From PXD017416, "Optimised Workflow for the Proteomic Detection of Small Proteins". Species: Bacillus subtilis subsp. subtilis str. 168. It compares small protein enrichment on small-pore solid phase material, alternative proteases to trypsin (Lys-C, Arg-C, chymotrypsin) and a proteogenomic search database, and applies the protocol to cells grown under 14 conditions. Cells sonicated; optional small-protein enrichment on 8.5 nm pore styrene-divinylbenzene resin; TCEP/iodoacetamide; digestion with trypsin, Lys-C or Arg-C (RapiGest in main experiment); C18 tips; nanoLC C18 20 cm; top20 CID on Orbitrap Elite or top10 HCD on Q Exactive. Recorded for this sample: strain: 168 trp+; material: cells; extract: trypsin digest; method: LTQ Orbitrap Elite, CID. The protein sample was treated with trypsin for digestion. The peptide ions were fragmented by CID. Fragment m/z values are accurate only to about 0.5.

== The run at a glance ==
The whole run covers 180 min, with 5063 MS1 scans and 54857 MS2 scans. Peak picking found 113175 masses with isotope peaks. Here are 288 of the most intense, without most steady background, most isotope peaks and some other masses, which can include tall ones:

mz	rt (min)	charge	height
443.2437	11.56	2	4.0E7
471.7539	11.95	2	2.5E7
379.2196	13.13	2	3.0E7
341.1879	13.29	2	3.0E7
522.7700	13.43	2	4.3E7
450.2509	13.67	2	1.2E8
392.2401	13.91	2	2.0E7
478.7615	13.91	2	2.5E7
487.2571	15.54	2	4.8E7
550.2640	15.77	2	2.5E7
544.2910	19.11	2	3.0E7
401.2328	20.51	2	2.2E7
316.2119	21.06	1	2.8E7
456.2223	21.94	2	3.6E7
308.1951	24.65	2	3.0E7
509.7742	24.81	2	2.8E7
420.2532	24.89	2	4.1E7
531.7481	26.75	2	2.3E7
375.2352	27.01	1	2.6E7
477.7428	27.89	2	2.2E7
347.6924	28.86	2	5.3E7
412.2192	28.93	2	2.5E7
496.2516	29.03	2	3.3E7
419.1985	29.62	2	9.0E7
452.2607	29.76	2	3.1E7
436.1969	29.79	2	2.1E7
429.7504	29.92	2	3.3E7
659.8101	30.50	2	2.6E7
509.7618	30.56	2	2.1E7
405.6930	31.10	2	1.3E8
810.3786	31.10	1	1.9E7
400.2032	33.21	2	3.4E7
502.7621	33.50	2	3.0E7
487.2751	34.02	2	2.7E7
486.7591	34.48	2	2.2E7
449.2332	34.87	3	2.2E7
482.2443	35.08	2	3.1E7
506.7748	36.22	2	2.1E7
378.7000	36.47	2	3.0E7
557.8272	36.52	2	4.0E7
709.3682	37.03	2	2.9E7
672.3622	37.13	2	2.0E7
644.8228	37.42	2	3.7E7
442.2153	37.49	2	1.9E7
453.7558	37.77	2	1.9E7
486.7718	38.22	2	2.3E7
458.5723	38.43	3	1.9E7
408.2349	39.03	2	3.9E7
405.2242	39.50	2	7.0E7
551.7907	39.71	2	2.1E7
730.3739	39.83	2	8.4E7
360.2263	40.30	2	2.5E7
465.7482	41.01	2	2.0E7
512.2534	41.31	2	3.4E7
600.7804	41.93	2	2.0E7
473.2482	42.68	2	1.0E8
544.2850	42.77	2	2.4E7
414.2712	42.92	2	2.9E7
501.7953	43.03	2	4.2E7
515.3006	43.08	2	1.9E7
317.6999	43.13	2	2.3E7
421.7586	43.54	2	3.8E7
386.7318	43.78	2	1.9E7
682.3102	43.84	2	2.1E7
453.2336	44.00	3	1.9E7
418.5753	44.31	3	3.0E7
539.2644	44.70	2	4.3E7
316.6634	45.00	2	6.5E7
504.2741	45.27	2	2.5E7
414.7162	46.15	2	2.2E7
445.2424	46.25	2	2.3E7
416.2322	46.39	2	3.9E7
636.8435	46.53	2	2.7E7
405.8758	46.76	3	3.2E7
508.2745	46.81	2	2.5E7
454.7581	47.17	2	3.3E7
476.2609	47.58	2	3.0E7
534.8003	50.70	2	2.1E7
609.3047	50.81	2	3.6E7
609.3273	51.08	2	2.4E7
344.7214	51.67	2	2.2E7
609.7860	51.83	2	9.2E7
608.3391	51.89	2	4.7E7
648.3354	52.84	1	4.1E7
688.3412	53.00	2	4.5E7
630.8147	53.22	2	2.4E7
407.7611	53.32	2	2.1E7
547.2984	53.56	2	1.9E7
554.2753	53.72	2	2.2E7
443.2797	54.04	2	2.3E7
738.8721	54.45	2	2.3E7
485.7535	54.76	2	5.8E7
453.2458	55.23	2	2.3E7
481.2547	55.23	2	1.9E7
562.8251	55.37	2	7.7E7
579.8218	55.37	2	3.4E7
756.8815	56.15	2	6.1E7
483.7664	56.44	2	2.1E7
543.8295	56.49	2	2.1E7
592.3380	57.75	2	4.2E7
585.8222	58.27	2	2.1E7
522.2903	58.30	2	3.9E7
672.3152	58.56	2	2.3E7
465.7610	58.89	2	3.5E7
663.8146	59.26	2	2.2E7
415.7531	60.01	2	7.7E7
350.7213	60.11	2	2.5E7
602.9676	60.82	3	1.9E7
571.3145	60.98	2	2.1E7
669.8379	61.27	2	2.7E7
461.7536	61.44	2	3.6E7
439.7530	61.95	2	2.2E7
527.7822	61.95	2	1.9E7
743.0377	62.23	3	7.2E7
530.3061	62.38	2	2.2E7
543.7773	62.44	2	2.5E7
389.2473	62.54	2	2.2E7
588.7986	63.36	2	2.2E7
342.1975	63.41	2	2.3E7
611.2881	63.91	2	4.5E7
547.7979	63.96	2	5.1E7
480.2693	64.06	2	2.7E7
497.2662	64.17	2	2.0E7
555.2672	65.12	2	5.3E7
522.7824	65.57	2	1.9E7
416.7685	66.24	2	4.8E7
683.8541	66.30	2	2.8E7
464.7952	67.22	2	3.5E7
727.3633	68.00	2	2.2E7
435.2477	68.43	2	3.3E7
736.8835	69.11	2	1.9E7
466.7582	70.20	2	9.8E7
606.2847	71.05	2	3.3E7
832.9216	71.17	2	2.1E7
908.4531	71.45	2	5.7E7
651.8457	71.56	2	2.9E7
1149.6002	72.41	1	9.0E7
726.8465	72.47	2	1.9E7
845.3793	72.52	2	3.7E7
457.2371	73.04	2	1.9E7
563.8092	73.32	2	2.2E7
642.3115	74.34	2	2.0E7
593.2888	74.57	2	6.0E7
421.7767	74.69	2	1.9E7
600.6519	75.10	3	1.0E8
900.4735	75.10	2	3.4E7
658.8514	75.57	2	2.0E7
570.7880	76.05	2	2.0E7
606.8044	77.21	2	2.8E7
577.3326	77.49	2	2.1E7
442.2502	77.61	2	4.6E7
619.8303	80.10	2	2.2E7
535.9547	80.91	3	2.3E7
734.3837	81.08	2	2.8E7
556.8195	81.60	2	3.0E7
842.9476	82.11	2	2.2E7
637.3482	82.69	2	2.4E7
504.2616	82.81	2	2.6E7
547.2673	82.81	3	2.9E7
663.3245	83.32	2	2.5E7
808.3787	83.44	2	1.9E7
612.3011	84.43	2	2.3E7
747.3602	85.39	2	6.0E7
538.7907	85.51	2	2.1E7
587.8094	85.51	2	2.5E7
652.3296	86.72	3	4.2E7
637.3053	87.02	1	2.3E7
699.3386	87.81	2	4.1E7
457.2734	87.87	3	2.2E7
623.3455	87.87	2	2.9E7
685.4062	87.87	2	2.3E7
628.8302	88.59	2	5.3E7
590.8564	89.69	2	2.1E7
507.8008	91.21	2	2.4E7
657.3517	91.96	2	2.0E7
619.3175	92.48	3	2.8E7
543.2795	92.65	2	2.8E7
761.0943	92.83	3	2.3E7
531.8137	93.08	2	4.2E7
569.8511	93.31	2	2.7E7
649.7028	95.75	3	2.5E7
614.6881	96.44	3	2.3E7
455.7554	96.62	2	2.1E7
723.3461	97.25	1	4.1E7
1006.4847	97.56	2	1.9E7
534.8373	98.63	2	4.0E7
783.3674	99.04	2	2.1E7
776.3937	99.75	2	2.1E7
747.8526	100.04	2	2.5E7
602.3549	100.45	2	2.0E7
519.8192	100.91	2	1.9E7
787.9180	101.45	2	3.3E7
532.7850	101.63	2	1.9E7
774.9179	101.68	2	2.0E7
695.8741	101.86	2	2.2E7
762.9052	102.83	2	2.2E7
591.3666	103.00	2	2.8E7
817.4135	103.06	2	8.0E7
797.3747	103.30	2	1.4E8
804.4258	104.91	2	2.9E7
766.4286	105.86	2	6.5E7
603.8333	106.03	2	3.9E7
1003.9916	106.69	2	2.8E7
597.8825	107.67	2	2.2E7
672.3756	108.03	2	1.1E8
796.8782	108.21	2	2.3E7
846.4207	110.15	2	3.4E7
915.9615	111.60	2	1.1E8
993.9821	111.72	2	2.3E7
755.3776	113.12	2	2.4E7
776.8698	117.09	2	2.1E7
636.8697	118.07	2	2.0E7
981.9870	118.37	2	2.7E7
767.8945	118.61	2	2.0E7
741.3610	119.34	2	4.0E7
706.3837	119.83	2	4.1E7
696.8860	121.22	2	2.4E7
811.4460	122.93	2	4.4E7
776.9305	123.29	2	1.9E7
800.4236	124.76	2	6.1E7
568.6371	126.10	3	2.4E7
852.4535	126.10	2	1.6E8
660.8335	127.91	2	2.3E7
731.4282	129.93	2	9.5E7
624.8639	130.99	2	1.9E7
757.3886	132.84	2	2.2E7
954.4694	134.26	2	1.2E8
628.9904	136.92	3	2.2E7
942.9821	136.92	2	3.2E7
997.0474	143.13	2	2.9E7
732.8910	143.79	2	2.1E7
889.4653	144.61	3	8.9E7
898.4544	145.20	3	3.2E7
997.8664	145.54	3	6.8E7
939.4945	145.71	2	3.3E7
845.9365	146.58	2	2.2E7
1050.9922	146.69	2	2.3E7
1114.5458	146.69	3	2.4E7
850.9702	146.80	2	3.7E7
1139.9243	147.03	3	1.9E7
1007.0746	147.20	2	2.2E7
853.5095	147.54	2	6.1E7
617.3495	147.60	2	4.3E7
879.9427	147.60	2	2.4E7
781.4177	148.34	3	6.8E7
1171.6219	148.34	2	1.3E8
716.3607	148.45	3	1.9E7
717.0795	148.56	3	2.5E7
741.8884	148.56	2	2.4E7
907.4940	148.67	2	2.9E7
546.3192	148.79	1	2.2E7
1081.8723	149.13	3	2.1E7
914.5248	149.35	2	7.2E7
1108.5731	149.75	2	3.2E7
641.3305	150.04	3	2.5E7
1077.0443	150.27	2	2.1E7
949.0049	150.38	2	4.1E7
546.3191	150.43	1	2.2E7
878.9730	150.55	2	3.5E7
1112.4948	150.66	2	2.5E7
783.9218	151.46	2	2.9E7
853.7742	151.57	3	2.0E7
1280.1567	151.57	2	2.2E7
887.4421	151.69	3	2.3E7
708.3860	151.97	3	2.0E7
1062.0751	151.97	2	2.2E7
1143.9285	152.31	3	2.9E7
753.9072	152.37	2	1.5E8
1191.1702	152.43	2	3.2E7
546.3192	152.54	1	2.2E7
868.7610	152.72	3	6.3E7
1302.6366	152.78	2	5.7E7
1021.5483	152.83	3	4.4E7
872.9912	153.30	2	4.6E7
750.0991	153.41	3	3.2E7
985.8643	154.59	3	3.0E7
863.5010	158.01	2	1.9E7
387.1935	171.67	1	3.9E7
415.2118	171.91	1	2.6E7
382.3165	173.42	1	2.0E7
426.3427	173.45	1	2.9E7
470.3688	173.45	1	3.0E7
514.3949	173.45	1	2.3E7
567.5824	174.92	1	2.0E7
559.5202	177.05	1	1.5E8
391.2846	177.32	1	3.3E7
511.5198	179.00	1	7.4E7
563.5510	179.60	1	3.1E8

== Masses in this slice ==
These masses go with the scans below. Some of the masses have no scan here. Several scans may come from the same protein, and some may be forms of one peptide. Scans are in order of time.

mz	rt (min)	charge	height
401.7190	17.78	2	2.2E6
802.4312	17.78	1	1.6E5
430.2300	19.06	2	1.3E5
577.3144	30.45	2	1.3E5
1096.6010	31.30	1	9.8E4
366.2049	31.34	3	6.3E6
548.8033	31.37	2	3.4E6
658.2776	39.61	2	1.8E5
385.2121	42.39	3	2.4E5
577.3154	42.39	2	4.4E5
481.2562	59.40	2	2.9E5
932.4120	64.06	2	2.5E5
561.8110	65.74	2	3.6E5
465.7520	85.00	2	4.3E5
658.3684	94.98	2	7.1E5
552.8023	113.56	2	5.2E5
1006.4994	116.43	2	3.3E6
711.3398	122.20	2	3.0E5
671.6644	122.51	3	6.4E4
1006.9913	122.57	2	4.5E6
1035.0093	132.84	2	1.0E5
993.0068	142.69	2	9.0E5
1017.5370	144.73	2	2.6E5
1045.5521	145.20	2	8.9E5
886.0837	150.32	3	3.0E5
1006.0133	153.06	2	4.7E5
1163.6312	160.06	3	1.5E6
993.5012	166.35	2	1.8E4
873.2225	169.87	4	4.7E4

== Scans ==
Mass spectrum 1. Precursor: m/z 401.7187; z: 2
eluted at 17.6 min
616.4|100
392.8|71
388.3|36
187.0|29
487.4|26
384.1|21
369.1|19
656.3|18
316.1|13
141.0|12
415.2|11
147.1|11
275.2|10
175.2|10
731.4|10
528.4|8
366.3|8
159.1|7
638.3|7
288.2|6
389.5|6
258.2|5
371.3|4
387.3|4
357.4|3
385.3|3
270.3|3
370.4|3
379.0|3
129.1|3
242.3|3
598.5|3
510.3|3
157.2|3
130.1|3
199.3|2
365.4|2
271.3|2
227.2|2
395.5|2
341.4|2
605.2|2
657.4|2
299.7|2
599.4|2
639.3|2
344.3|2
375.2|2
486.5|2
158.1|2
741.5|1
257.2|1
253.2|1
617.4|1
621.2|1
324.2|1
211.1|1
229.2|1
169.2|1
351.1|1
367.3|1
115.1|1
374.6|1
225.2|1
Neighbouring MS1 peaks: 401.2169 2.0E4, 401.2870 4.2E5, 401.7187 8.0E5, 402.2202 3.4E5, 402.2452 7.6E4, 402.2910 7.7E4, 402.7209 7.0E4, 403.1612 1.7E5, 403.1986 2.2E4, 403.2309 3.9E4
Peak annotations:
m/z 147.1: y1
m/z 275.2: y2
m/z 388.3: y3
m/z 487.4: y4
m/z 616.4: y5
m/z 731.4: y6
m/z 366.3: y6 2+
m/z 187.0: b2
m/z 316.1: b3
m/z 415.2: b4
m/z 528.4: b5
m/z 656.3: b6
m/z 129.1: y1-H2O
m/z 258.2: y2-NH3
m/z 371.3: y3-NH3
m/z 510.3: b5-H2O
m/z 638.3: b6-H2O
m/z 159.1: a2
m/z 288.2: a3
m/z 392.8: precursor-H2O 2+
m/z 389.5: y3 iso1
m/z 617.4: y5 iso1
m/z 657.4: b6 iso1
Best candidate: ADEVLQK (very high, 99%)
Protein: NADH dehydrogenase (ahpF, P42974)

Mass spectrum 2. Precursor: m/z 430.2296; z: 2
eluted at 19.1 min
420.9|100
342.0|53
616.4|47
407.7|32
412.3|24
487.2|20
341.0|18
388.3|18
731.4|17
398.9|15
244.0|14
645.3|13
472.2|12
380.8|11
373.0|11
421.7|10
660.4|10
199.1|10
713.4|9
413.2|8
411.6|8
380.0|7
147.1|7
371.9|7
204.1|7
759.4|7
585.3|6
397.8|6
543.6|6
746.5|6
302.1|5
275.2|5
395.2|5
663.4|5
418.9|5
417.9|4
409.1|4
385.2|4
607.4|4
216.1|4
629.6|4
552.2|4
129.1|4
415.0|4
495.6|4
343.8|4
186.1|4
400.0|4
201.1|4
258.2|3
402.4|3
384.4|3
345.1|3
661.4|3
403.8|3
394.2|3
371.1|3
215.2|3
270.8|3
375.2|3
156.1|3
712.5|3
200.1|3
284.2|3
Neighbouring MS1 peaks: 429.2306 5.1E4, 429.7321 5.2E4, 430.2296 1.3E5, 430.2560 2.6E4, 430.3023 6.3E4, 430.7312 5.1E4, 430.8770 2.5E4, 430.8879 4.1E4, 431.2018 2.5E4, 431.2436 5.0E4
Against scan 1, the neutral mass is about 57.02 Da heavier. Shared peaks include that scan's y1, y2, y3, y5 and y6. Moved by the same mass: that scan's b2 to 244.0, b3 to 373.0, b4 to 472.2, b5 to 585.3, b6 to 713.4.
Peak annotations:
m/z 147.1: y1
m/z 275.2: y2
m/z 388.3: y3
m/z 616.4: y5
m/z 731.4: y6
m/z 129.1: b1
m/z 244.0: b2
m/z 373.0: b3
m/z 472.2: b4
m/z 585.3: b5
m/z 713.4: b6
m/z 258.2: y2-NH3
m/z 216.1: a2
m/z 345.1: a3
m/z 420.9: precursor-H2O 2+
Best candidate: (cam)-ADEVLQK (high, 85%); alternatively none of these (very low, 15%)
Protein: NADH dehydrogenase (ahpF, P42974)

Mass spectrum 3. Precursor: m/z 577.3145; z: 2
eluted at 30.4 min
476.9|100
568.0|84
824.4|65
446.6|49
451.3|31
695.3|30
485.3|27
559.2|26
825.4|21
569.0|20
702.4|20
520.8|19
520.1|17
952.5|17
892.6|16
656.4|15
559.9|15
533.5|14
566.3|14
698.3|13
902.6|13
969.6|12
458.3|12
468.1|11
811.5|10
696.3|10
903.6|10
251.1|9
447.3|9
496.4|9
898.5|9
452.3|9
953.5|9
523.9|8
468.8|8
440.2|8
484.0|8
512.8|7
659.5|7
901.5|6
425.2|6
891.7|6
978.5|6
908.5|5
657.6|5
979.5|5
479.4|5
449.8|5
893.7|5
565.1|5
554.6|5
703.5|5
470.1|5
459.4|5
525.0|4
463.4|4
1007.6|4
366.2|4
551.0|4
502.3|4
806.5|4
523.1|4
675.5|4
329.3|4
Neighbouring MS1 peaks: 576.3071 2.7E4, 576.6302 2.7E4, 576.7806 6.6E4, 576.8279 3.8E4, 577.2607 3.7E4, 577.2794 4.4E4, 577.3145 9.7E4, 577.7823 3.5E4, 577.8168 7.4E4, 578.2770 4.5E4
Peak annotations:
m/z 440.2: y3
m/z 698.3: y5
m/z 811.5: y6
m/z 898.5: y7
m/z 449.8: y7 2+
m/z 969.6: y8
m/z 485.3: y8 2+
m/z 520.8: y9 2+
m/z 908.5: b8
m/z 1007.6: b9
m/z 952.5: y8-NH3
m/z 568.0: precursor-H2O 2+
m/z 953.5: y8-NH3 iso1
Best candidate: LAASLEEH(cam)VK (moderate, 70%); alternatively none of these (very low, 30%)
Protein: NADH dehydrogenase (ahpF, P42974), if the peptide is right

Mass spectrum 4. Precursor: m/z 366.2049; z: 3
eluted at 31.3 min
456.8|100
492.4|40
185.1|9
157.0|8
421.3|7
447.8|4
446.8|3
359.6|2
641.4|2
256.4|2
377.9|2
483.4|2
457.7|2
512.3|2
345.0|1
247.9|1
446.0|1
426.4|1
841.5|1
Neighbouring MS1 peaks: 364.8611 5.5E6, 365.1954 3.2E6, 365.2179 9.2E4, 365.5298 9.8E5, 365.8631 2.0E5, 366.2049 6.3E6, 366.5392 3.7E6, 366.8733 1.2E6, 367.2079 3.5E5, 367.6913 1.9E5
Peak annotations:
m/z 641.4: y5
m/z 377.9: y6 2+
m/z 841.5: y7
m/z 421.3: y7 2+
m/z 456.8: y8 2+
m/z 492.4: y9 2+
m/z 185.1: b2
m/z 256.4: b3
m/z 447.8: y8-H2O 2+
m/z 157.0: a2
Best candidate: LAASLEEHVK (very high, 99%)
Protein: NADH dehydrogenase (ahpF, P42974)

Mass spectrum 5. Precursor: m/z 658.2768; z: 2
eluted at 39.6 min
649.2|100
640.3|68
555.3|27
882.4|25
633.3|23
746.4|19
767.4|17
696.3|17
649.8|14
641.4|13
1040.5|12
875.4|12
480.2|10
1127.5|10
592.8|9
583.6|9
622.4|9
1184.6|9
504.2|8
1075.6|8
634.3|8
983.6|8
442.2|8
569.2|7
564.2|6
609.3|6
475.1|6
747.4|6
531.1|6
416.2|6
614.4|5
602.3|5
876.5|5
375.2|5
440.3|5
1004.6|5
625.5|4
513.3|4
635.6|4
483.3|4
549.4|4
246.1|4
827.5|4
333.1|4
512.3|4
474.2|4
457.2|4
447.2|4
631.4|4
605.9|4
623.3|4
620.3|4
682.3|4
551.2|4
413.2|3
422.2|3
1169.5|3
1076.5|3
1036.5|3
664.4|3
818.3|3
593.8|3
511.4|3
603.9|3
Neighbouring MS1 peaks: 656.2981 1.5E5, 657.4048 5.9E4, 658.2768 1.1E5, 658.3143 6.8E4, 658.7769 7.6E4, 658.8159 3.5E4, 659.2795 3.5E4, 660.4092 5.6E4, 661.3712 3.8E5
Peak annotations:
m/z 480.2: y4
m/z 609.3: y5
m/z 696.3: y6
m/z 767.4: y7
m/z 882.4: y8
m/z 983.6: y9
m/z 1040.5: y10
m/z 1127.5: y11
m/z 1184.6: y12
m/z 592.8: y12 2+
m/z 620.3: b7
m/z 1169.5: b12
m/z 555.3: y11-H2O 2+
m/z 416.2: b5-H2O
m/z 602.3: b7-H2O
m/z 818.3: b9-H2O
m/z 1036.5: b11-H2O
m/z 649.2: precursor-H2O 2+
Best candidate: MGSGTDASEFADK (very high, 99%)
Protein: NADH dehydrogenase (ahpF, P42974)

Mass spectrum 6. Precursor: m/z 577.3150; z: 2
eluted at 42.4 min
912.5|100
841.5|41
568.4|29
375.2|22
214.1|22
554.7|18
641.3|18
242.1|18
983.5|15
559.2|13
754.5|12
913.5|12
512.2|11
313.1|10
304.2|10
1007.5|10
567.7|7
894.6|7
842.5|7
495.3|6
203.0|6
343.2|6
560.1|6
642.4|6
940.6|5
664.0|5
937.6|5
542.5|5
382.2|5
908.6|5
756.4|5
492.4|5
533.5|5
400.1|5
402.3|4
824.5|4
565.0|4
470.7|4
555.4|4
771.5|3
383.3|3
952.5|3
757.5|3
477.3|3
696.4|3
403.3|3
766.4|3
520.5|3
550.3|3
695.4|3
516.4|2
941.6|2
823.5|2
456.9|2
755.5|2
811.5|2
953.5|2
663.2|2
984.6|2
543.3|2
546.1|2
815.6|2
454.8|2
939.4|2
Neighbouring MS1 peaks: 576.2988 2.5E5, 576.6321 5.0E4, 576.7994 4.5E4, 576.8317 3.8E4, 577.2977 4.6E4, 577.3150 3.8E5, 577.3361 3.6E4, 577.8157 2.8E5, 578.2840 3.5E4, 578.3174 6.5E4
Compared with scan 4, this peptide measures about 57.02 Da heavier. Recurring here: that scan's y5 and y7. Shifted by that mass: that scan's b2 to 242.1, b3 to 313.1.
Peak annotations:
m/z 512.2: y4
m/z 641.3: y5
m/z 754.5: y6
m/z 841.5: y7
m/z 912.5: y8
m/z 983.5: y9
m/z 242.1: b2
m/z 313.1: b3
m/z 642.4: b6
m/z 771.5: b7
m/z 1007.5: b9
m/z 823.5: y7-H2O
m/z 824.5: y7-NH3
m/z 382.2: b4-H2O
m/z 214.1: a2
m/z 568.4: precursor-H2O 2+
m/z 755.5: y6 iso1
m/z 842.5: y7 iso1
m/z 913.5: y8 iso1
m/z 984.6: y9 iso1
Best candidate: (cam)-LAASLEEHVK (high, 85%); alternatively none of these (very low, 15%)
Protein: NADH dehydrogenase (ahpF, P42974)

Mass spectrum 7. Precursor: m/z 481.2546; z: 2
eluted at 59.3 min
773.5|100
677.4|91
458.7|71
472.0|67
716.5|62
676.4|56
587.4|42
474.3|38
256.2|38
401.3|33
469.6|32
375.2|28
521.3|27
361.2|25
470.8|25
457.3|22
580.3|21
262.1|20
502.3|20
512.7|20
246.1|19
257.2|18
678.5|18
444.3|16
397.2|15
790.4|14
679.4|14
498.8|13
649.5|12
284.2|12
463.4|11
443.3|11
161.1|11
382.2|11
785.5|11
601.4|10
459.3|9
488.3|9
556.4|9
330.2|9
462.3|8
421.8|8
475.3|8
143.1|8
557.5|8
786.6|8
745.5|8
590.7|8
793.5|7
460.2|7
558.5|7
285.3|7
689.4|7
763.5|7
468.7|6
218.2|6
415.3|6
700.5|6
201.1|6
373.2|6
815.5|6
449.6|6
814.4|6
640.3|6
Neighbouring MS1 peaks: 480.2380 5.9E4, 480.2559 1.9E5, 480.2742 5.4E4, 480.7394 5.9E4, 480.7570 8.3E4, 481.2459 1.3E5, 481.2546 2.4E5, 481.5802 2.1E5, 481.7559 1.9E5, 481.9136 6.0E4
Peak annotations:
m/z 262.1: y2
m/z 361.2: y3
m/z 474.3: y4
m/z 587.4: y5
m/z 716.5: y6
m/z 773.5: y7
m/z 246.1: b2
m/z 375.2: b3
m/z 488.3: b4
m/z 601.4: b5
m/z 700.5: b6
m/z 815.5: b7
m/z 457.3: y4-NH3
m/z 161.1: a1
m/z 218.2: a2
m/z 472.0: precursor-H2O 2+
m/z 475.3: y4 iso1
Best candidate: (cam)-MGEIIVDK (low, 60%); alternatively M(cam)GEIIVDK (very low, 10%); alternatively none of these (very low, 30%)
Localization is not certain.
Protein: NADH dehydrogenase (ahpF, P42974), if the peptide is right

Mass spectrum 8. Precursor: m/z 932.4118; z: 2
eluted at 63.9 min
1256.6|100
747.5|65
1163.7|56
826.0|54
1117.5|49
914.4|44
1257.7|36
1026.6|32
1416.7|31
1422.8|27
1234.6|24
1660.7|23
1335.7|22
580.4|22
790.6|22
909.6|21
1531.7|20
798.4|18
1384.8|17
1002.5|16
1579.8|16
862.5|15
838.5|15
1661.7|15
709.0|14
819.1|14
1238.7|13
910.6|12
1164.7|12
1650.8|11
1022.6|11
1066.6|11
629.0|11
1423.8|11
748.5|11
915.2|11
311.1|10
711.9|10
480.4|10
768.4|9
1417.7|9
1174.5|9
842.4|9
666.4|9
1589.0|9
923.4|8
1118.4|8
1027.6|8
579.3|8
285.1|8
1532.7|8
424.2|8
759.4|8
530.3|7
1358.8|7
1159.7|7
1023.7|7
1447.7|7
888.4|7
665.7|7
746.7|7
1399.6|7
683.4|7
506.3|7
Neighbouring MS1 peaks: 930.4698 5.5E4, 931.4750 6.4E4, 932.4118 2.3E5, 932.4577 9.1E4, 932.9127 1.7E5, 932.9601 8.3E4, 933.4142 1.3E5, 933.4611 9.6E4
Peak annotations:
m/z 480.4: y4
m/z 747.5: y7
m/z 862.5: y8
m/z 1022.6: y9
m/z 1159.7: y10
m/z 1256.6: y11
m/z 629.0: y11 2+
m/z 1416.7: y12
m/z 709.0: y12 2+
m/z 1579.8: y13
m/z 790.6: y13 2+
m/z 1650.8: y14
m/z 826.0: y14 2+
m/z 842.4: b7
m/z 1002.5: b8
m/z 1117.5: b9
m/z 1174.5: b10
m/z 1384.8: b12
m/z 1531.7: b13
m/z 1660.7: b14
m/z 1238.7: y11-H2O
m/z 1399.6: y12-NH3
m/z 580.4: y10 2+ or a5
m/z 923.4: precursor-H2O 2+
m/z 748.5: y7 iso1
m/z 1023.7: y9 iso1
m/z 1118.4: b9 iso1
m/z 1257.7: y11 iso1
m/z 1417.7: y12 iso1
m/z 1532.7: b13 iso1
m/z 1661.7: b14 iso1
Best candidate: (cam)-GVAYC(cam)PHC(cam)DGPLFEGK (moderate, 70%); alternatively none of these (very low, 30%)
Protein: NADH dehydrogenase (ahpF, P42974), if the peptide is right

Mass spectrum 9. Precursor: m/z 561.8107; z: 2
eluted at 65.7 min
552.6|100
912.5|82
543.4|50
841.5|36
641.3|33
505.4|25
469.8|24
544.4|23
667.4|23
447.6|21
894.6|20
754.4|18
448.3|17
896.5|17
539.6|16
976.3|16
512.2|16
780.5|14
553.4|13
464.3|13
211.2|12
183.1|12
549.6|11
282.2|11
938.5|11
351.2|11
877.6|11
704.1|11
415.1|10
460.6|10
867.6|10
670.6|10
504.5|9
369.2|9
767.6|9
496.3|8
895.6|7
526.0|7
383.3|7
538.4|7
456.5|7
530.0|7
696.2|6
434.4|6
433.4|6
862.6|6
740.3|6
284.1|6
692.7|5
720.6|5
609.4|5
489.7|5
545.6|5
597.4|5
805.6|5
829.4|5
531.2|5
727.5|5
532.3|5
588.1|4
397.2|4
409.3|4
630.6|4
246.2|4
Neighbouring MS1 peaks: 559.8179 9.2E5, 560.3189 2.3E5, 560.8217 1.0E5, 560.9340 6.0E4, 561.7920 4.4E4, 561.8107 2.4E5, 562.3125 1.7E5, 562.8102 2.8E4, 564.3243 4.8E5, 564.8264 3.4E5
Peak annotations:
m/z 246.2: y2
m/z 383.3: y3
m/z 512.2: y4
m/z 641.3: y5
m/z 754.4: y6
m/z 841.5: y7
m/z 912.5: y8
m/z 211.2: b2
m/z 282.2: b3
m/z 369.2: b4
m/z 740.3: b7
m/z 351.2: b4-H2O
m/z 464.3: b5-H2O
m/z 183.1: a2
m/z 552.6: precursor-H2O 2+
Best candidate: (+26)-LAASLEEHVK (very low, 35%); alternatively none of these (moderate, 65%)
Protein: NADH dehydrogenase (ahpF, P42974), if the peptide is right

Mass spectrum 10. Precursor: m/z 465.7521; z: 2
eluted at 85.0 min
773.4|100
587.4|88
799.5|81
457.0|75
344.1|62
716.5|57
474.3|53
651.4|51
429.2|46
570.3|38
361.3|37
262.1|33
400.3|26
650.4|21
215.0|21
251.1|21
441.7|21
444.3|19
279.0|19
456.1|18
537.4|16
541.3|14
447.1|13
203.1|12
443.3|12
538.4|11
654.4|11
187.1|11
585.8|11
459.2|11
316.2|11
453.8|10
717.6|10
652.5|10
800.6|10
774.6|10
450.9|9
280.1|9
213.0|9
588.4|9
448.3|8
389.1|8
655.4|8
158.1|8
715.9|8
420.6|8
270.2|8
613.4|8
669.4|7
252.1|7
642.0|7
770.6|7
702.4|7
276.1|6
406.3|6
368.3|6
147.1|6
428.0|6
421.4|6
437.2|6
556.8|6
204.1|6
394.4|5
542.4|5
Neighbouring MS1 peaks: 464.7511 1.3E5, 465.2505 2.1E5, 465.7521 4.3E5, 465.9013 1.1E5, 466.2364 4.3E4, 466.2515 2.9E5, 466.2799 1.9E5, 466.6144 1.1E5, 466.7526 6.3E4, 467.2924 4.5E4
Peak annotations:
m/z 147.1: y1
m/z 262.1: y2
m/z 361.3: y3
m/z 474.3: y4
m/z 587.4: y5
m/z 716.5: y6
m/z 773.4: y7
m/z 158.1: b1
m/z 215.0: b2
m/z 344.1: b3
m/z 570.3: b5
m/z 669.4: b6
m/z 187.1: a2
m/z 316.2: a3
m/z 457.0: precursor-H2O 2+
m/z 588.4: y5 iso1
m/z 717.6: y6 iso1
m/z 774.6: y7 iso1
Best candidate: (+26)-MGEIIVDK (high, 85%); alternatively none of these (very low, 15%)
Protein: NADH dehydrogenase (ahpF, P42974)

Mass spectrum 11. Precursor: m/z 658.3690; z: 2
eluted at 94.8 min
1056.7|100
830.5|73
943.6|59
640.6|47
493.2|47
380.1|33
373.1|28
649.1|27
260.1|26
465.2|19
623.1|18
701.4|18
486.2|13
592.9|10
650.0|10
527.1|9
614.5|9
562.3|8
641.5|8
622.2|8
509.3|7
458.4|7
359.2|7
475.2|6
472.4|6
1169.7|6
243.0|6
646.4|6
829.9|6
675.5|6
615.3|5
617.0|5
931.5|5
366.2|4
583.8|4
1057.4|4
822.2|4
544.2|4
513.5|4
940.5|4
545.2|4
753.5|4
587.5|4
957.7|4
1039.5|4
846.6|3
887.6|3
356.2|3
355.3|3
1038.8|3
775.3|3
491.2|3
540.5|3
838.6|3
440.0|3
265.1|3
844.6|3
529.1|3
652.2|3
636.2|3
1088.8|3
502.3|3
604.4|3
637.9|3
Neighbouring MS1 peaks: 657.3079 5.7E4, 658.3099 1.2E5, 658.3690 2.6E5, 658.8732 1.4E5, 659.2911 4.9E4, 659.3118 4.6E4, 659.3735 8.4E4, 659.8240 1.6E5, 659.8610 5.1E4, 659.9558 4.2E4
Peak annotations:
m/z 359.2: y3
m/z 701.4: y6
m/z 830.5: y7
m/z 943.6: y8
m/z 1056.7: y9
m/z 592.9: y10 2+
m/z 260.1: b2
m/z 373.1: b3
m/z 486.2: b4
m/z 615.3: b5
m/z 1169.7: b10
m/z 355.3: b3-H2O
m/z 356.2: b3-NH3
m/z 940.5: b8-NH3
m/z 458.4: a4
Best candidate: MQLIENDIVLK (very high, 99%)
Protein: NADH dehydrogenase (ahpF, P42974)

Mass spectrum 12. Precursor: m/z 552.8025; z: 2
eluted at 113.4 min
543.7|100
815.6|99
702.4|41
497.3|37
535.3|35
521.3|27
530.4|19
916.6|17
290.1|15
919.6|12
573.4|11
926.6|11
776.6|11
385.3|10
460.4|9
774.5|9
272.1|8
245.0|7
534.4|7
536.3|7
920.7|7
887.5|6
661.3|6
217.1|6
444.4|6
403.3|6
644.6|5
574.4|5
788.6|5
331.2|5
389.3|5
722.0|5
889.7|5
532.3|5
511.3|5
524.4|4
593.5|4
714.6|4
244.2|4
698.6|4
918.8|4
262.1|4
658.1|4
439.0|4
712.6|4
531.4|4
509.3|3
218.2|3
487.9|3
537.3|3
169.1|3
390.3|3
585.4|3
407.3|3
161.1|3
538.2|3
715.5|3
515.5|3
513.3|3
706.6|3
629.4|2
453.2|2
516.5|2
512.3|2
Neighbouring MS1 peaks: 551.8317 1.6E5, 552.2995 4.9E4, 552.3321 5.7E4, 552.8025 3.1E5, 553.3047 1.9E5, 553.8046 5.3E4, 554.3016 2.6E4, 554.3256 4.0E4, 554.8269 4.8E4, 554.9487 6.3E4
Peak annotations:
m/z 218.2: y2
m/z 331.2: y3
m/z 444.4: y4
m/z 573.4: y5
m/z 702.4: y6
m/z 815.6: y7
m/z 916.6: y8
m/z 290.1: b2
m/z 403.3: b3
m/z 532.3: b4
m/z 661.3: b5
m/z 774.5: b6
m/z 887.5: b7
m/z 272.1: b2-H2O
m/z 385.3: b3-H2O
m/z 161.1: a1
m/z 262.1: a2
m/z 543.7: precursor-H2O 2+
m/z 574.4: y5 iso1
Best candidate: (cam)-MTLEEILAK (moderate, 75%); alternatively M(cam)TLEEILAK (very low, 15%)
Localization is not certain.
Protein: NADH dehydrogenase (ahpF, P42974)

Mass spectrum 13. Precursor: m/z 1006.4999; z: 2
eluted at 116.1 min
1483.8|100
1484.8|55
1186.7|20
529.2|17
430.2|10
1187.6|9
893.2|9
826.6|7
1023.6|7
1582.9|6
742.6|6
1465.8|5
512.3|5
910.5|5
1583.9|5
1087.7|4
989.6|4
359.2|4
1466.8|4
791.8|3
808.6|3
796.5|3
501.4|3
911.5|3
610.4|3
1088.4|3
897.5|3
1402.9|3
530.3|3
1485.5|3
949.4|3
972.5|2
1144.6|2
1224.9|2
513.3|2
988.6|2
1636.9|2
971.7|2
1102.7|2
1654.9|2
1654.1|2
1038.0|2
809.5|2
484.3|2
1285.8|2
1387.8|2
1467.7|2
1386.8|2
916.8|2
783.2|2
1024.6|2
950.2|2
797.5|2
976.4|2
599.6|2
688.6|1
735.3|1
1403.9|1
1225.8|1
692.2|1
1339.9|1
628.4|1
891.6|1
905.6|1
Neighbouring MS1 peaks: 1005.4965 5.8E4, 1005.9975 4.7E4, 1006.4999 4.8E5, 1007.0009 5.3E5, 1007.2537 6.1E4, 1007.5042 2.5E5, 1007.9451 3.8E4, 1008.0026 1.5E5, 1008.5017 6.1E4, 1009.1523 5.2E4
Peak annotations:
m/z 610.4: y6
m/z 796.5: y8
m/z 910.5: y9
m/z 1023.6: y10
m/z 1186.7: y11
m/z 1483.8: y14
m/z 742.6: y14 2+
m/z 1582.9: y15
m/z 1654.1: y16
m/z 893.2: y17 2+
m/z 430.2: b4
m/z 529.2: b5
m/z 826.6: b8
m/z 989.6: b9
m/z 1102.7: b10
m/z 1402.9: b13
m/z 1465.8: y14-H2O
m/z 808.6: b8-H2O
m/z 971.7: b9-H2O
m/z 972.5: b9-NH3
m/z 501.4: a5
m/z 530.3: b5 iso1
m/z 797.5: y8 iso1
m/z 911.5: y9 iso1
m/z 1024.6: y10 iso1
m/z 1187.6: y11 iso1
m/z 1403.9: b13 iso1
m/z 1484.8: y14 iso1
m/z 1583.9: y15 iso1
m/z 1654.9: y16 iso1
Best candidate: NIMAVPTVYLNGESFGSGR (very high, 99%)
Protein: NADH dehydrogenase (ahpF, P42974)

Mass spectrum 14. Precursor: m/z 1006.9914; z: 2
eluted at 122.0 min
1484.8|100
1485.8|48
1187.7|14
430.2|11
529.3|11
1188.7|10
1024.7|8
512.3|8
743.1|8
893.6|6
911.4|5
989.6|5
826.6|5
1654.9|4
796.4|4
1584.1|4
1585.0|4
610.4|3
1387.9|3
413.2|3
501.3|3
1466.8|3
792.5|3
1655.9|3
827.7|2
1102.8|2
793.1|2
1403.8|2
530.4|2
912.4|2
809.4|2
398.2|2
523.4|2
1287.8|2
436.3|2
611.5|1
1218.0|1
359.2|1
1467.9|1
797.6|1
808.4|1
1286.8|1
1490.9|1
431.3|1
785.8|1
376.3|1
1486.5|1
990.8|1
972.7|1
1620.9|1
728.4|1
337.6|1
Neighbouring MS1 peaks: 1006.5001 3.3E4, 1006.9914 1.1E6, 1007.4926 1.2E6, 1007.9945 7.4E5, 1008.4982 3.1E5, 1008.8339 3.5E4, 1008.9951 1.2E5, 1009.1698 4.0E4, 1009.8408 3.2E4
Against scan 13, this peptide measures about 0.98 Da heavier. The peaks in common include that scan's b4, b5, b8, b9, b10, y6 and y8.
Peak annotations:
m/z 376.3: y4
m/z 523.4: y5
m/z 610.4: y6
m/z 796.4: y8
m/z 911.4: y9
m/z 1024.7: y10
m/z 1187.7: y11
m/z 1387.9: y13
m/z 1484.8: y14
m/z 743.1: y14 2+
m/z 792.5: y15 2+
m/z 1654.9: y16
m/z 430.2: b4
m/z 529.3: b5
m/z 826.6: b8
m/z 989.6: b9
m/z 1102.8: b10
m/z 1403.8: b13
m/z 1466.8: y14-H2O
m/z 413.2: b4-NH3
m/z 512.3: b5-NH3
m/z 501.3: a5
m/z 431.3: b4 iso1
m/z 530.4: b5 iso1
m/z 611.5: y6 iso1
m/z 797.6: y8 iso1
m/z 827.7: b8 iso1
m/z 912.4: y9 iso1
m/z 990.8: b9 iso1
m/z 1188.7: y11 iso1
m/z 1467.9: y14-H2O iso1
m/z 1485.8: y14 iso1
m/z 1655.9: y16 iso1
Best candidate: NIMAVPTVYLN(deam)GESFGSGR (very high, 98%)
Protein: NADH dehydrogenase (ahpF, P42974)

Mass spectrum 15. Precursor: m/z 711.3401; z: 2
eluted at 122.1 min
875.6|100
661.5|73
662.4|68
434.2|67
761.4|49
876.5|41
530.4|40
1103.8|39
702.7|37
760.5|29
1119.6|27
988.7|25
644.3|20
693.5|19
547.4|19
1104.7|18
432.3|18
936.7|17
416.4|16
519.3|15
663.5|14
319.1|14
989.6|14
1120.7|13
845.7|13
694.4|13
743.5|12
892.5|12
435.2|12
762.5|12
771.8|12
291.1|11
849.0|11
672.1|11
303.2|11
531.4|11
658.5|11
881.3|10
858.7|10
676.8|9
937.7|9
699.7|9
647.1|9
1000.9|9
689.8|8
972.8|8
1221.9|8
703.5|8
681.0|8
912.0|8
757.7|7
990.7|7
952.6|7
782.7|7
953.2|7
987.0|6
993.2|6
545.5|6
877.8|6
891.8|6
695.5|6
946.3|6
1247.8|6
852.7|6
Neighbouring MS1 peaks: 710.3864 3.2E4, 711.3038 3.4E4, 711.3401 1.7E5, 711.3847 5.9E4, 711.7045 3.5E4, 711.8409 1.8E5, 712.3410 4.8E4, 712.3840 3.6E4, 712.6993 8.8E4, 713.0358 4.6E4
Peak annotations:
m/z 303.2: y2
m/z 416.4: y3
m/z 530.4: y4
m/z 661.5: y5
m/z 760.5: y6
m/z 875.6: y7
m/z 988.7: y8
m/z 1103.8: y9
m/z 319.1: b2
m/z 434.2: b3
m/z 547.4: b4
m/z 761.4: b6
m/z 892.5: b7
m/z 1119.6: b9
m/z 1247.8: b10
m/z 291.1: a2
m/z 519.3: a4
m/z 743.5: b6-H2O or y6-NH3
m/z 702.7: precursor-H2O 2+
m/z 435.2: b3 iso1
m/z 531.4: y4 iso1
m/z 762.5: b6 iso1
m/z 876.5: y7 iso1
m/z 989.6: y8 iso1
m/z 1104.7: y9 iso1
m/z 1120.7: b9 iso1
Best candidate: (+26)-EYDIDVMNLQR (high, 90%)
Protein: NADH dehydrogenase (ahpF, P42974)

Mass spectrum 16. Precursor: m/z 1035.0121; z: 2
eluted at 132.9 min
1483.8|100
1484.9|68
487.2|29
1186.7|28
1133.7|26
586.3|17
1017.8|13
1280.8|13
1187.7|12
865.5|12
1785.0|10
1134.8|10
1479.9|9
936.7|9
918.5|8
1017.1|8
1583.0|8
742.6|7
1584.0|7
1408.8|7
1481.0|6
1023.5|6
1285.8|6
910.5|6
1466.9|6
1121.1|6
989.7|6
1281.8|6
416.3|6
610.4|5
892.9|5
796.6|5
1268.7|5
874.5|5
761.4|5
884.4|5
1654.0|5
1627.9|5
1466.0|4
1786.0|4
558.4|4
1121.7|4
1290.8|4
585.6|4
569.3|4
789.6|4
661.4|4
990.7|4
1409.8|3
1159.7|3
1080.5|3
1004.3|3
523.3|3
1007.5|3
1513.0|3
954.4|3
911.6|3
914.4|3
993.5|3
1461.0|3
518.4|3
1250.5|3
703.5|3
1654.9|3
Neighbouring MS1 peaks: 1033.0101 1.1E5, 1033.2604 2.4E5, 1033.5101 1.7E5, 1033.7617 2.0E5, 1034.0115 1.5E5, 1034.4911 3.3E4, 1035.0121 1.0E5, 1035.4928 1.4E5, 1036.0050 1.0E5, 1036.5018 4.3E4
Against scan 13, the neutral mass is about 57.02 Da heavier. Shared peaks include that scan's y8, y9, y10, y11, y14, y14 2+, y15 and y16. Shifted by that mass: that scan's b4 to 487.2, b5 to 586.3, b10 to 1159.7.
Peak annotations:
m/z 523.3: y5
m/z 610.4: y6
m/z 796.6: y8
m/z 910.5: y9
m/z 1023.5: y10
m/z 1186.7: y11
m/z 1285.8: y12
m/z 1483.8: y14
m/z 742.6: y14 2+
m/z 1583.0: y15
m/z 1654.0: y16
m/z 1785.0: y17
m/z 416.3: b3
m/z 487.2: b4
m/z 586.3: b5
m/z 1159.7: b10
m/z 1268.7: y12-NH3
m/z 1466.9: y14-NH3
m/z 569.3: b5-NH3
m/z 865.5: b8-H2O
m/z 558.4: a5
m/z 911.6: y9 iso1
m/z 1187.7: y11 iso1
m/z 1484.9: y14 iso1
m/z 1584.0: y15 iso1
m/z 1654.9: y16 iso1
m/z 1786.0: y17 iso1
Best candidate: (cam)-NIMAVPTVYLNGESFGSGR (moderate, 75%); alternatively none of these (very low, 25%)
Protein: NADH dehydrogenase (ahpF, P42974), if the peptide is right

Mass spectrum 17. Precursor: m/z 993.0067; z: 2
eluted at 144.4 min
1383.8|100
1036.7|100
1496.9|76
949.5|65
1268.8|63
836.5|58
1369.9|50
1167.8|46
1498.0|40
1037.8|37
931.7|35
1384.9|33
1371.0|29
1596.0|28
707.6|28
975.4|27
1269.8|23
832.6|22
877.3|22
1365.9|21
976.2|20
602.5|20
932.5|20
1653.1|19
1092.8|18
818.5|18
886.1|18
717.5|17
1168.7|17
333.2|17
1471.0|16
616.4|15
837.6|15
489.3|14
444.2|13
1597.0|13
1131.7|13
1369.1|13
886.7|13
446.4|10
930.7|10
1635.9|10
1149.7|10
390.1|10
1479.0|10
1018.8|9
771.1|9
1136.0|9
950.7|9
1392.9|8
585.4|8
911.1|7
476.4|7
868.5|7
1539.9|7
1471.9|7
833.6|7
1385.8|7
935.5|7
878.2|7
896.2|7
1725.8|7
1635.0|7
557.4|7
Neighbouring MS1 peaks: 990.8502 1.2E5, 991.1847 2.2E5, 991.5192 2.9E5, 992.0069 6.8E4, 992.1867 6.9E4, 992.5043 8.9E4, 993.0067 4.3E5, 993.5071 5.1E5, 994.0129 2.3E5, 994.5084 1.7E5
Peak annotations:
m/z 446.4: y4
m/z 707.6: y6
m/z 836.5: y7
m/z 1036.7: y9
m/z 1167.8: y10
m/z 1268.8: y11
m/z 1383.8: y12
m/z 1496.9: y13
m/z 1596.0: y14
m/z 489.3: b5
m/z 602.5: b6
m/z 717.5: b7
m/z 818.5: b8
m/z 949.5: b9
m/z 1149.7: b11
m/z 1392.9: b13
m/z 1539.9: b14
m/z 1653.1: b15
m/z 585.4: b6-NH3
m/z 1131.7: b11-H2O
m/z 1635.0: b15-H2O
m/z 1635.9: b15-NH3
m/z 837.6: y7 iso1
m/z 1037.8: y9 iso1
m/z 1168.7: y10 iso1
m/z 1269.8: y11 iso1
m/z 1384.9: y12 iso1
m/z 1498.0: y13 iso1
m/z 1597.0: y14 iso1
Best candidate: FGGQVLDTMSIENFISVK (very high, 99%)
Protein: NADH dehydrogenase (ahpF, P42974)

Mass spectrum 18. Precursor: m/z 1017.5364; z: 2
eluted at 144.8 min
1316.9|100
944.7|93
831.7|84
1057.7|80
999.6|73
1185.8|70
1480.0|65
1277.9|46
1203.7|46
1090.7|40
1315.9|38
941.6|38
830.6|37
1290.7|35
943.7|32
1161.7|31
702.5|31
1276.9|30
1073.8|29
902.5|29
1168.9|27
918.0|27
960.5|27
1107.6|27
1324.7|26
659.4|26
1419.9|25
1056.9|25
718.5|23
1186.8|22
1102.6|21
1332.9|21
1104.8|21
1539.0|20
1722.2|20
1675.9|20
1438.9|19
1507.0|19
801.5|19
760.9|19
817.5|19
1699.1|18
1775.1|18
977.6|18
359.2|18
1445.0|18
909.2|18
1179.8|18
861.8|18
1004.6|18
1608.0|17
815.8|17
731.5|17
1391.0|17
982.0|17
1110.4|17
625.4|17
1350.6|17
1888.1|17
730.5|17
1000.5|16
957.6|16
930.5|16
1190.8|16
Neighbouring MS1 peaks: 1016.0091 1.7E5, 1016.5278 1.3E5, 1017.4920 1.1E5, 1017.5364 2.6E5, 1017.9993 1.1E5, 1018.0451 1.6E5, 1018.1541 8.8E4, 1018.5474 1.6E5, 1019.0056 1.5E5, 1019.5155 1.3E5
Peak annotations:
m/z 702.5: y6
m/z 831.7: y7
m/z 944.7: y8
m/z 1057.7: y9
m/z 1185.8: y10
m/z 1316.9: y11
m/z 1480.0: y12
m/z 1608.0: y13
m/z 861.8: y14 2+
m/z 918.0: y15 2+
m/z 718.5: b6
m/z 977.6: b8
m/z 1090.7: b9
m/z 1203.7: b10
m/z 1332.9: b11
m/z 1675.9: b14
m/z 1775.1: b15
m/z 1888.1: b16
m/z 731.5: y12-H2O 2+
m/z 909.2: y15-H2O 2+
m/z 960.5: b8-NH3
m/z 1186.8: y10 iso1
Best candidate: AQLNQYMQLIEN(deam)DIVLK (high, 95%)
Protein: NADH dehydrogenase (ahpF, P42974)

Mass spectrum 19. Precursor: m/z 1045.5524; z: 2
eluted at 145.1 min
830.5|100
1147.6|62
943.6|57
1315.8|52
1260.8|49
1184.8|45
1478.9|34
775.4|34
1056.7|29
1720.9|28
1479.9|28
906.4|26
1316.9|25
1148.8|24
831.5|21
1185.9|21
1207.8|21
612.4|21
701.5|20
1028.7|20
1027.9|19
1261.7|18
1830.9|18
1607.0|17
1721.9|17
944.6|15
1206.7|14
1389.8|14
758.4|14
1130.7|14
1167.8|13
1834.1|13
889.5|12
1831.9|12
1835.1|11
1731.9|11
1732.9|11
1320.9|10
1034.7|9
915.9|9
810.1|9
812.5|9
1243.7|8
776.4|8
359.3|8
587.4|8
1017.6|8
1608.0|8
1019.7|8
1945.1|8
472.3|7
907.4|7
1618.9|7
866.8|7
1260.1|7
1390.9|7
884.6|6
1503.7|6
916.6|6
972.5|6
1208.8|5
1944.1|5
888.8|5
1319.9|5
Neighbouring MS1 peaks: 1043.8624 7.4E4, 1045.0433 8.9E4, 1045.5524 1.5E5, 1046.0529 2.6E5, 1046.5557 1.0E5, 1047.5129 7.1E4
Compared with scan 11, the neutral mass is about 774.37 Da heavier. Shared peaks include that scan's y3, y6, y7, y8 and y9. Shifted by that mass: that scan's b2 to 1034.7 (b8 here), b3 to 1147.6 (b9 here), b4 to 1260.8 (b10 here), b5 to 1389.8 (b11 here).
Peak annotations:
m/z 359.3: y3
m/z 587.4: y5
m/z 701.5: y6
m/z 830.5: y7
m/z 943.6: y8
m/z 1056.7: y9
m/z 1184.8: y10
m/z 1315.8: y11
m/z 1478.9: y12
m/z 1607.0: y13
m/z 1720.9: y14
m/z 1834.1: y15
m/z 612.4: b5
m/z 775.4: b6
m/z 906.4: b7
m/z 1034.7: b8
m/z 1147.6: b9
m/z 1260.8: b10
m/z 1389.8: b11
m/z 1503.7: b12
m/z 1618.9: b13
m/z 1731.9: b14
m/z 1830.9: b15
m/z 812.5: y7-H2O
m/z 1167.8: y10-NH3
m/z 1945.1: y16-NH3
m/z 758.4: b6-NH3
m/z 889.5: b7-NH3
m/z 1017.6: b8-NH3
m/z 1243.7: b10-NH3
m/z 776.4: b6 iso1
m/z 831.5: y7 iso1
m/z 907.4: b7 iso1
m/z 944.6: y8 iso1
m/z 1148.8: b9 iso1
m/z 1185.9: y10 iso1
m/z 1261.7: b10 iso1
m/z 1316.9: y11 iso1
m/z 1390.9: b11 iso1
m/z 1479.9: y12 iso1
m/z 1608.0: y13 iso1
m/z 1721.9: y14 iso1
m/z 1732.9: b14 iso1
m/z 1831.9: b15 iso1
m/z 1835.1: y15 iso1
Best candidate: (cam)-AQLNQYMQLIENDIVLK (moderate, 65%); alternatively none of these (very low, 35%)
Protein: NADH dehydrogenase (ahpF, P42974), if the peptide is right

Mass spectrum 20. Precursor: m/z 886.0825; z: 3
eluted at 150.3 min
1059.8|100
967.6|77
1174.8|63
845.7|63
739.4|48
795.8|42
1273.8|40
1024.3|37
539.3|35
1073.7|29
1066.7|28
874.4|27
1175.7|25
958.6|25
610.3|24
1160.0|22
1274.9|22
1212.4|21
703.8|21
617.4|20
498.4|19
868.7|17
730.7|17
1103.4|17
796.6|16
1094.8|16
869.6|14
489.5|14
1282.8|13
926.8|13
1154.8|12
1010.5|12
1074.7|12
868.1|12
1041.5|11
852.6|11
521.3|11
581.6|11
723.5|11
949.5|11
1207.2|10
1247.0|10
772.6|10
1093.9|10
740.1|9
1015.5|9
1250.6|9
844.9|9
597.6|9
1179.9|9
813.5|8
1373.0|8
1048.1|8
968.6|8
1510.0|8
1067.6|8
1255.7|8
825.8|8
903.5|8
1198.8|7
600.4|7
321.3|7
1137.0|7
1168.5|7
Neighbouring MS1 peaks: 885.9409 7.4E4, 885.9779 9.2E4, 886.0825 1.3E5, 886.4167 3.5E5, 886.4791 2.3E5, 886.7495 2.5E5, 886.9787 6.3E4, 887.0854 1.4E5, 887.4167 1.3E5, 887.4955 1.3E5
Peak annotations:
m/z 321.3: y3
m/z 539.3: y5
m/z 610.3: y6
m/z 723.5: y7
m/z 852.6: y8
m/z 1066.7: y10
m/z 1179.9: y11
m/z 1207.2: y23 2+
m/z 703.8: b13 2+
m/z 739.4: b14 2+
m/z 795.8: b15 2+
m/z 845.7: b16 2+
m/z 1024.3: b19 2+
m/z 1059.8: b20 2+
m/z 1103.4: b21 2+
m/z 1168.5: b22 2+
m/z 1212.4: b23 2+
m/z 1255.7: b24 2+
m/z 521.3: y5-H2O
m/z 949.5: y9-H2O
m/z 958.6: b18-H2O 2+
m/z 967.6: y9 or b18 2+
m/z 1250.6: y12 or y24 2+
m/z 1067.6: y10 iso1
Best candidate: (cam)-VSAGEDDTSKDMLALVDELASMSSK (low, 40%); alternatively VSAGE(cam)DDTSKDMLALVDELASMSSK (very low, 5%); alternatively none of these (low, 55%)
Localization is not certain.
Protein: NADH dehydrogenase (ahpF, P42974), if the peptide is right

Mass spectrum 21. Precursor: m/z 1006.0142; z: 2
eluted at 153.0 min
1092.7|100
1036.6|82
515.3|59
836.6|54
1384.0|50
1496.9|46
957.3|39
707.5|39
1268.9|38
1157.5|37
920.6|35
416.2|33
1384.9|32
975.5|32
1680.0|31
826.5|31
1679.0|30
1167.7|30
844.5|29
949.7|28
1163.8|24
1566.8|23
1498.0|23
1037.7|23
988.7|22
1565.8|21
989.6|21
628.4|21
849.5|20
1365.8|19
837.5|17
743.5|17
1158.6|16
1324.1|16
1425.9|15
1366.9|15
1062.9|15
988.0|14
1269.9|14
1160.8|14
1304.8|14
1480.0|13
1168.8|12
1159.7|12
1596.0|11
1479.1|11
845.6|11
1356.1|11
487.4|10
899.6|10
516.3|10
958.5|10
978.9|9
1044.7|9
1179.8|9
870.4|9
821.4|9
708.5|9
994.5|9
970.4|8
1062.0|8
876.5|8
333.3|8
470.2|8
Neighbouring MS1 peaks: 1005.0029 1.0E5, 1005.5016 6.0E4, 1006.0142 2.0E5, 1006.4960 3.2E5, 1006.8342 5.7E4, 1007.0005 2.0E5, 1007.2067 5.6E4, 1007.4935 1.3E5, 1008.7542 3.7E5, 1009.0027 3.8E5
Compared with scan 17, the neutral mass is about 26.01 Da heavier. Shared peaks include that scan's y6, y7, y9, y10, y11, y12, y13 and y14. Shifted by that mass: scan 17's b5 to 515.3, b6 to 628.4, b7 to 743.5, b8 to 844.5, b9 to 975.5.
Peak annotations:
m/z 333.3: y3
m/z 707.5: y6
m/z 836.6: y7
m/z 949.7: y8
m/z 1036.6: y9
m/z 1167.7: y10
m/z 1268.9: y11
m/z 1384.0: y12
m/z 1496.9: y13
m/z 1596.0: y14
m/z 416.2: b4
m/z 515.3: b5
m/z 628.4: b6
m/z 743.5: b7
m/z 844.5: b8
m/z 975.5: b9
m/z 1304.8: b12
m/z 1565.8: b14
m/z 1679.0: b15
m/z 1365.8: y12-H2O
m/z 826.5: b8-H2O
m/z 1044.7: b10-H2O
m/z 487.4: a5
m/z 516.3: b5 iso1
m/z 708.5: y6 iso1
m/z 837.5: y7 iso1
m/z 845.6: b8 iso1
m/z 1037.7: y9 iso1
m/z 1168.8: y10 iso1
m/z 1269.9: y11 iso1
m/z 1366.9: y12-H2O iso1
m/z 1384.9: y12 iso1
m/z 1498.0: y13 iso1
m/z 1566.8: b14 iso1
m/z 1680.0: b15 iso1
Best candidate: (+26)-FGGQVLDTMSIENFISVK (high, 85%); alternatively none of these (very low, 15%)
Protein: NADH dehydrogenase (ahpF, P42974)

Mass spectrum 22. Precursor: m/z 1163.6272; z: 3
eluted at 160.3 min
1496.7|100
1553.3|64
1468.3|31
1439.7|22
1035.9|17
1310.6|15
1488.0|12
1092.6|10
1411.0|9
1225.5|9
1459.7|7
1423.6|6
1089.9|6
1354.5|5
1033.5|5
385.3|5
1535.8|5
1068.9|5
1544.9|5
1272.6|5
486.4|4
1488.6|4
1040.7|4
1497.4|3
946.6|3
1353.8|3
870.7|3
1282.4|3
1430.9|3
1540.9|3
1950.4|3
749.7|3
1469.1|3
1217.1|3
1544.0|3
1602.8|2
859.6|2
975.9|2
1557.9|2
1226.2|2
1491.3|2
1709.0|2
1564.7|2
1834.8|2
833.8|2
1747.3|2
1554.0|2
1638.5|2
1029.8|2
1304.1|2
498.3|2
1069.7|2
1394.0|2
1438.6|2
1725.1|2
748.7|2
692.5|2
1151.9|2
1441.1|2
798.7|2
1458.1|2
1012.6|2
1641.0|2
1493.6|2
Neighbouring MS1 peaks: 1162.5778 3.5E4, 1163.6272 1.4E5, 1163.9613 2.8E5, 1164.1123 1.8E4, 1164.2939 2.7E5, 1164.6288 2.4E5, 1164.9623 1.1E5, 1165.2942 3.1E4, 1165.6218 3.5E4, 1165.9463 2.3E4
Peak annotations:
m/z 486.4: y4
m/z 946.6: y8
m/z 1709.0: y15
m/z 975.9: y18 2+
m/z 1089.9: y20 2+
m/z 1225.5: y23 2+
m/z 1310.6: y25 2+
m/z 1353.8: y26 2+
m/z 1411.0: y27 2+
m/z 1439.7: y28 2+
m/z 1468.3: y29 2+
m/z 1553.3: y31 2+
m/z 1035.9: y31 3+
m/z 1068.9: y32 3+
m/z 1092.6: y33 3+
m/z 385.3: b4
m/z 498.3: b5
m/z 870.7: b10
m/z 1040.7: b12
m/z 1544.0: y31-H2O 2+
m/z 1496.7: y30 2+ or y13
Best candidate: DVAVIGGGNSGIEAAIDLAGIVNHVTVLEFAPELK (very high, 99%)
Protein: NADH dehydrogenase (ahpF, P42974)

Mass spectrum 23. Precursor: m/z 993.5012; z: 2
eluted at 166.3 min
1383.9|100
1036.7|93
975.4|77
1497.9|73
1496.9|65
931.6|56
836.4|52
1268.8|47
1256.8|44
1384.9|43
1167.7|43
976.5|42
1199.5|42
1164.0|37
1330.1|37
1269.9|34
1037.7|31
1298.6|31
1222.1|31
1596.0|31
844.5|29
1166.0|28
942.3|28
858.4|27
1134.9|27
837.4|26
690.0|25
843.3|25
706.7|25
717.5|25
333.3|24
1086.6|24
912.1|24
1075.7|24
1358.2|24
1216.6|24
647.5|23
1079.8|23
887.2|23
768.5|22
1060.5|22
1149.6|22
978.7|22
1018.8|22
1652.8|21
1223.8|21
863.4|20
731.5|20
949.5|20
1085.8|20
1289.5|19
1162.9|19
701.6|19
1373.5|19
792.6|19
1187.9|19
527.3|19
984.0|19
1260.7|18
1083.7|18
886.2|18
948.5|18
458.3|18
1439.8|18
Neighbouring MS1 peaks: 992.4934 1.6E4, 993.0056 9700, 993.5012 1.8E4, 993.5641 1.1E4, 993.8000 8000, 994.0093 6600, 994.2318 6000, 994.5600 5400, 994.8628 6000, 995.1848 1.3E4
Peak annotations:
m/z 333.3: y3
m/z 836.4: y7
m/z 1167.7: y10
m/z 1268.8: y11
m/z 1383.9: y12
m/z 1496.9: y13
m/z 1596.0: y14
m/z 717.5: b7
m/z 1149.6: b11
m/z 1652.8: b15
m/z 1260.7: b12-H2O
m/z 931.6: b9-H2O or y8-H2O
m/z 949.5: b9 or y8
m/z 1036.7: y9 or b10
m/z 984.0: precursor-H2O 2+
m/z 837.4: y7 iso1
m/z 1269.9: y11 iso1
m/z 1384.9: y12 iso1
m/z 1497.9: y13 iso1
Best candidate: FGGQVLDTMSIENFISVK picked at isotope +1 (moderate, 70%); alternatively none of these (very low, 30%)
Protein: NADH dehydrogenase (ahpF, P42974), if the peptide is right

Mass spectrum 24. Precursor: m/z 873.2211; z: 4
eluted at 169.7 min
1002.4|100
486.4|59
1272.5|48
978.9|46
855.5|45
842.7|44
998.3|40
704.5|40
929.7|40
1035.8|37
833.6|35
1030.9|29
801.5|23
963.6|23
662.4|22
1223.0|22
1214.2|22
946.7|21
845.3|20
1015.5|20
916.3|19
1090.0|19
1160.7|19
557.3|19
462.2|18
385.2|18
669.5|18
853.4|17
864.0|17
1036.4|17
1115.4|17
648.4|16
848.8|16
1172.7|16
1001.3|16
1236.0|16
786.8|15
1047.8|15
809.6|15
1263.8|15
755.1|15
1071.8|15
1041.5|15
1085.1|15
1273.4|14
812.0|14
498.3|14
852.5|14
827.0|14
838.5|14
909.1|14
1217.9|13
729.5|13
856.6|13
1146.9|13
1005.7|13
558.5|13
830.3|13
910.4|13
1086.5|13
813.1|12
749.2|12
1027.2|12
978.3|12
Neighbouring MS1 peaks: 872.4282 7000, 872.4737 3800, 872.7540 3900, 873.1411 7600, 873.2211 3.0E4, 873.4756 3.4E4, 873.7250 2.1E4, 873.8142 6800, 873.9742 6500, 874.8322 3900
Peak annotations:
m/z 486.4: y4
m/z 557.3: y5
m/z 704.5: y6
m/z 833.6: y7
m/z 946.7: y8
m/z 749.2: y13 2+
m/z 1090.0: y20 2+
m/z 1160.7: y22 2+
m/z 978.9: y29 3+
m/z 998.3: y30 3+
m/z 1035.8: y31 3+
m/z 498.3: b5
m/z 669.5: b8
m/z 827.0: b18 2+
m/z 1223.0: b26 2+
m/z 1272.5: b27 2+
m/z 852.5: b10-H2O
Best candidate: DVAVIGGGNSGIEAAIDLAGIVNHVTVLEFAPELK picked at isotope +1 (low, 40%); alternatively DVAVIGGGNSGIEAAIDLAGIVN(deam)HVTVLEFAPELK (very low, 35%); alternatively DVAVIGGGN(deam)SGIEAAIDLAGIVNHVTVLEFAPELK (very low, 5%); alternatively none of these (very low, 20%)
Protein: NADH dehydrogenase (ahpF, P42974)

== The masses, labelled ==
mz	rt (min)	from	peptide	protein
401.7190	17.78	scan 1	ADEVLQK	ahpF
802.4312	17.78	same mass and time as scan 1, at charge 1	ADEVLQK	ahpF
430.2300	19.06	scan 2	(cam)-ADEVLQK	ahpF
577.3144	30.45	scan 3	LAASLEEH(cam)VK (uncertain)	ahpF, if the peptide is right
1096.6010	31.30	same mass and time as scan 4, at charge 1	LAASLEEHVK	ahpF
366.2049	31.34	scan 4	LAASLEEHVK	ahpF
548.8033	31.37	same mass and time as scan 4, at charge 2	LAASLEEHVK	ahpF
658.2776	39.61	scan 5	MGSGTDASEFADK	ahpF
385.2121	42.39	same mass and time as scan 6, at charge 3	(cam)-LAASLEEHVK	ahpF
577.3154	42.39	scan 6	(cam)-LAASLEEHVK	ahpF
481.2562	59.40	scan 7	(cam)-MGEIIVDK (uncertain)	ahpF, if the peptide is right
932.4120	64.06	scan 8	(cam)-GVAYC(cam)PHC(cam)DGPLFEGK (uncertain)	ahpF, if the peptide is right
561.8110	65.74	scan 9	(+26)-LAASLEEHVK (only a guess)	ahpF, if the peptide is right
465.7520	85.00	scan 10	(+26)-MGEIIVDK	ahpF
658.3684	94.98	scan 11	MQLIENDIVLK	ahpF
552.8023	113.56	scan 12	(cam)-MTLEEILAK (site uncertain)	ahpF
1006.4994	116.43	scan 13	NIMAVPTVYLNGESFGSGR	ahpF
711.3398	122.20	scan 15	(+26)-EYDIDVMNLQR	ahpF
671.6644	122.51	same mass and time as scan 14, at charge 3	NIMAVPTVYLN(deam)GESFGSGR	ahpF
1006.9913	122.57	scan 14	NIMAVPTVYLN(deam)GESFGSGR	ahpF
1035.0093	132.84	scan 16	(cam)-NIMAVPTVYLNGESFGSGR (uncertain)	ahpF, if the peptide is right
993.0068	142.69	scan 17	FGGQVLDTMSIENFISVK	ahpF
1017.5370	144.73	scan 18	AQLNQYMQLIEN(deam)DIVLK	ahpF
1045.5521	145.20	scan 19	(cam)-AQLNQYMQLIENDIVLK (uncertain)	ahpF, if the peptide is right
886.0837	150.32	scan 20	(cam)-VSAGEDDTSKDMLALVDELASMSSK (only a guess)	ahpF, if the peptide is right
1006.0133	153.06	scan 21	(+26)-FGGQVLDTMSIENFISVK	ahpF
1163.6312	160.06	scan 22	DVAVIGGGNSGIEAAIDLAGIVNHVTVLEFAPELK	ahpF
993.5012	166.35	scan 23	FGGQVLDTMSIENFISVK picked at isotope +1 (uncertain)	ahpF, if the peptide is right
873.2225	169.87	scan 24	DVAVIGGGNSGIEAAIDLAGIVNHVTVLEFAPELK picked at isotope +1 (modification uncertain)	ahpF

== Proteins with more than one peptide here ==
- Scans 1, 2, 4, 5, 6, 10, 11, 12, 13, 14, 15, 17, 18, 21, 22 and 24: 11 peptides of NADH dehydrogenase (ahpF, P42974). These scans cover residues 9-25, 166-206, 241-258, 265-285, 349-390 and 458-465 of its 509 residues. Scans 3, 7, 8, 9, 16, 19, 20 and 23 may belong here too.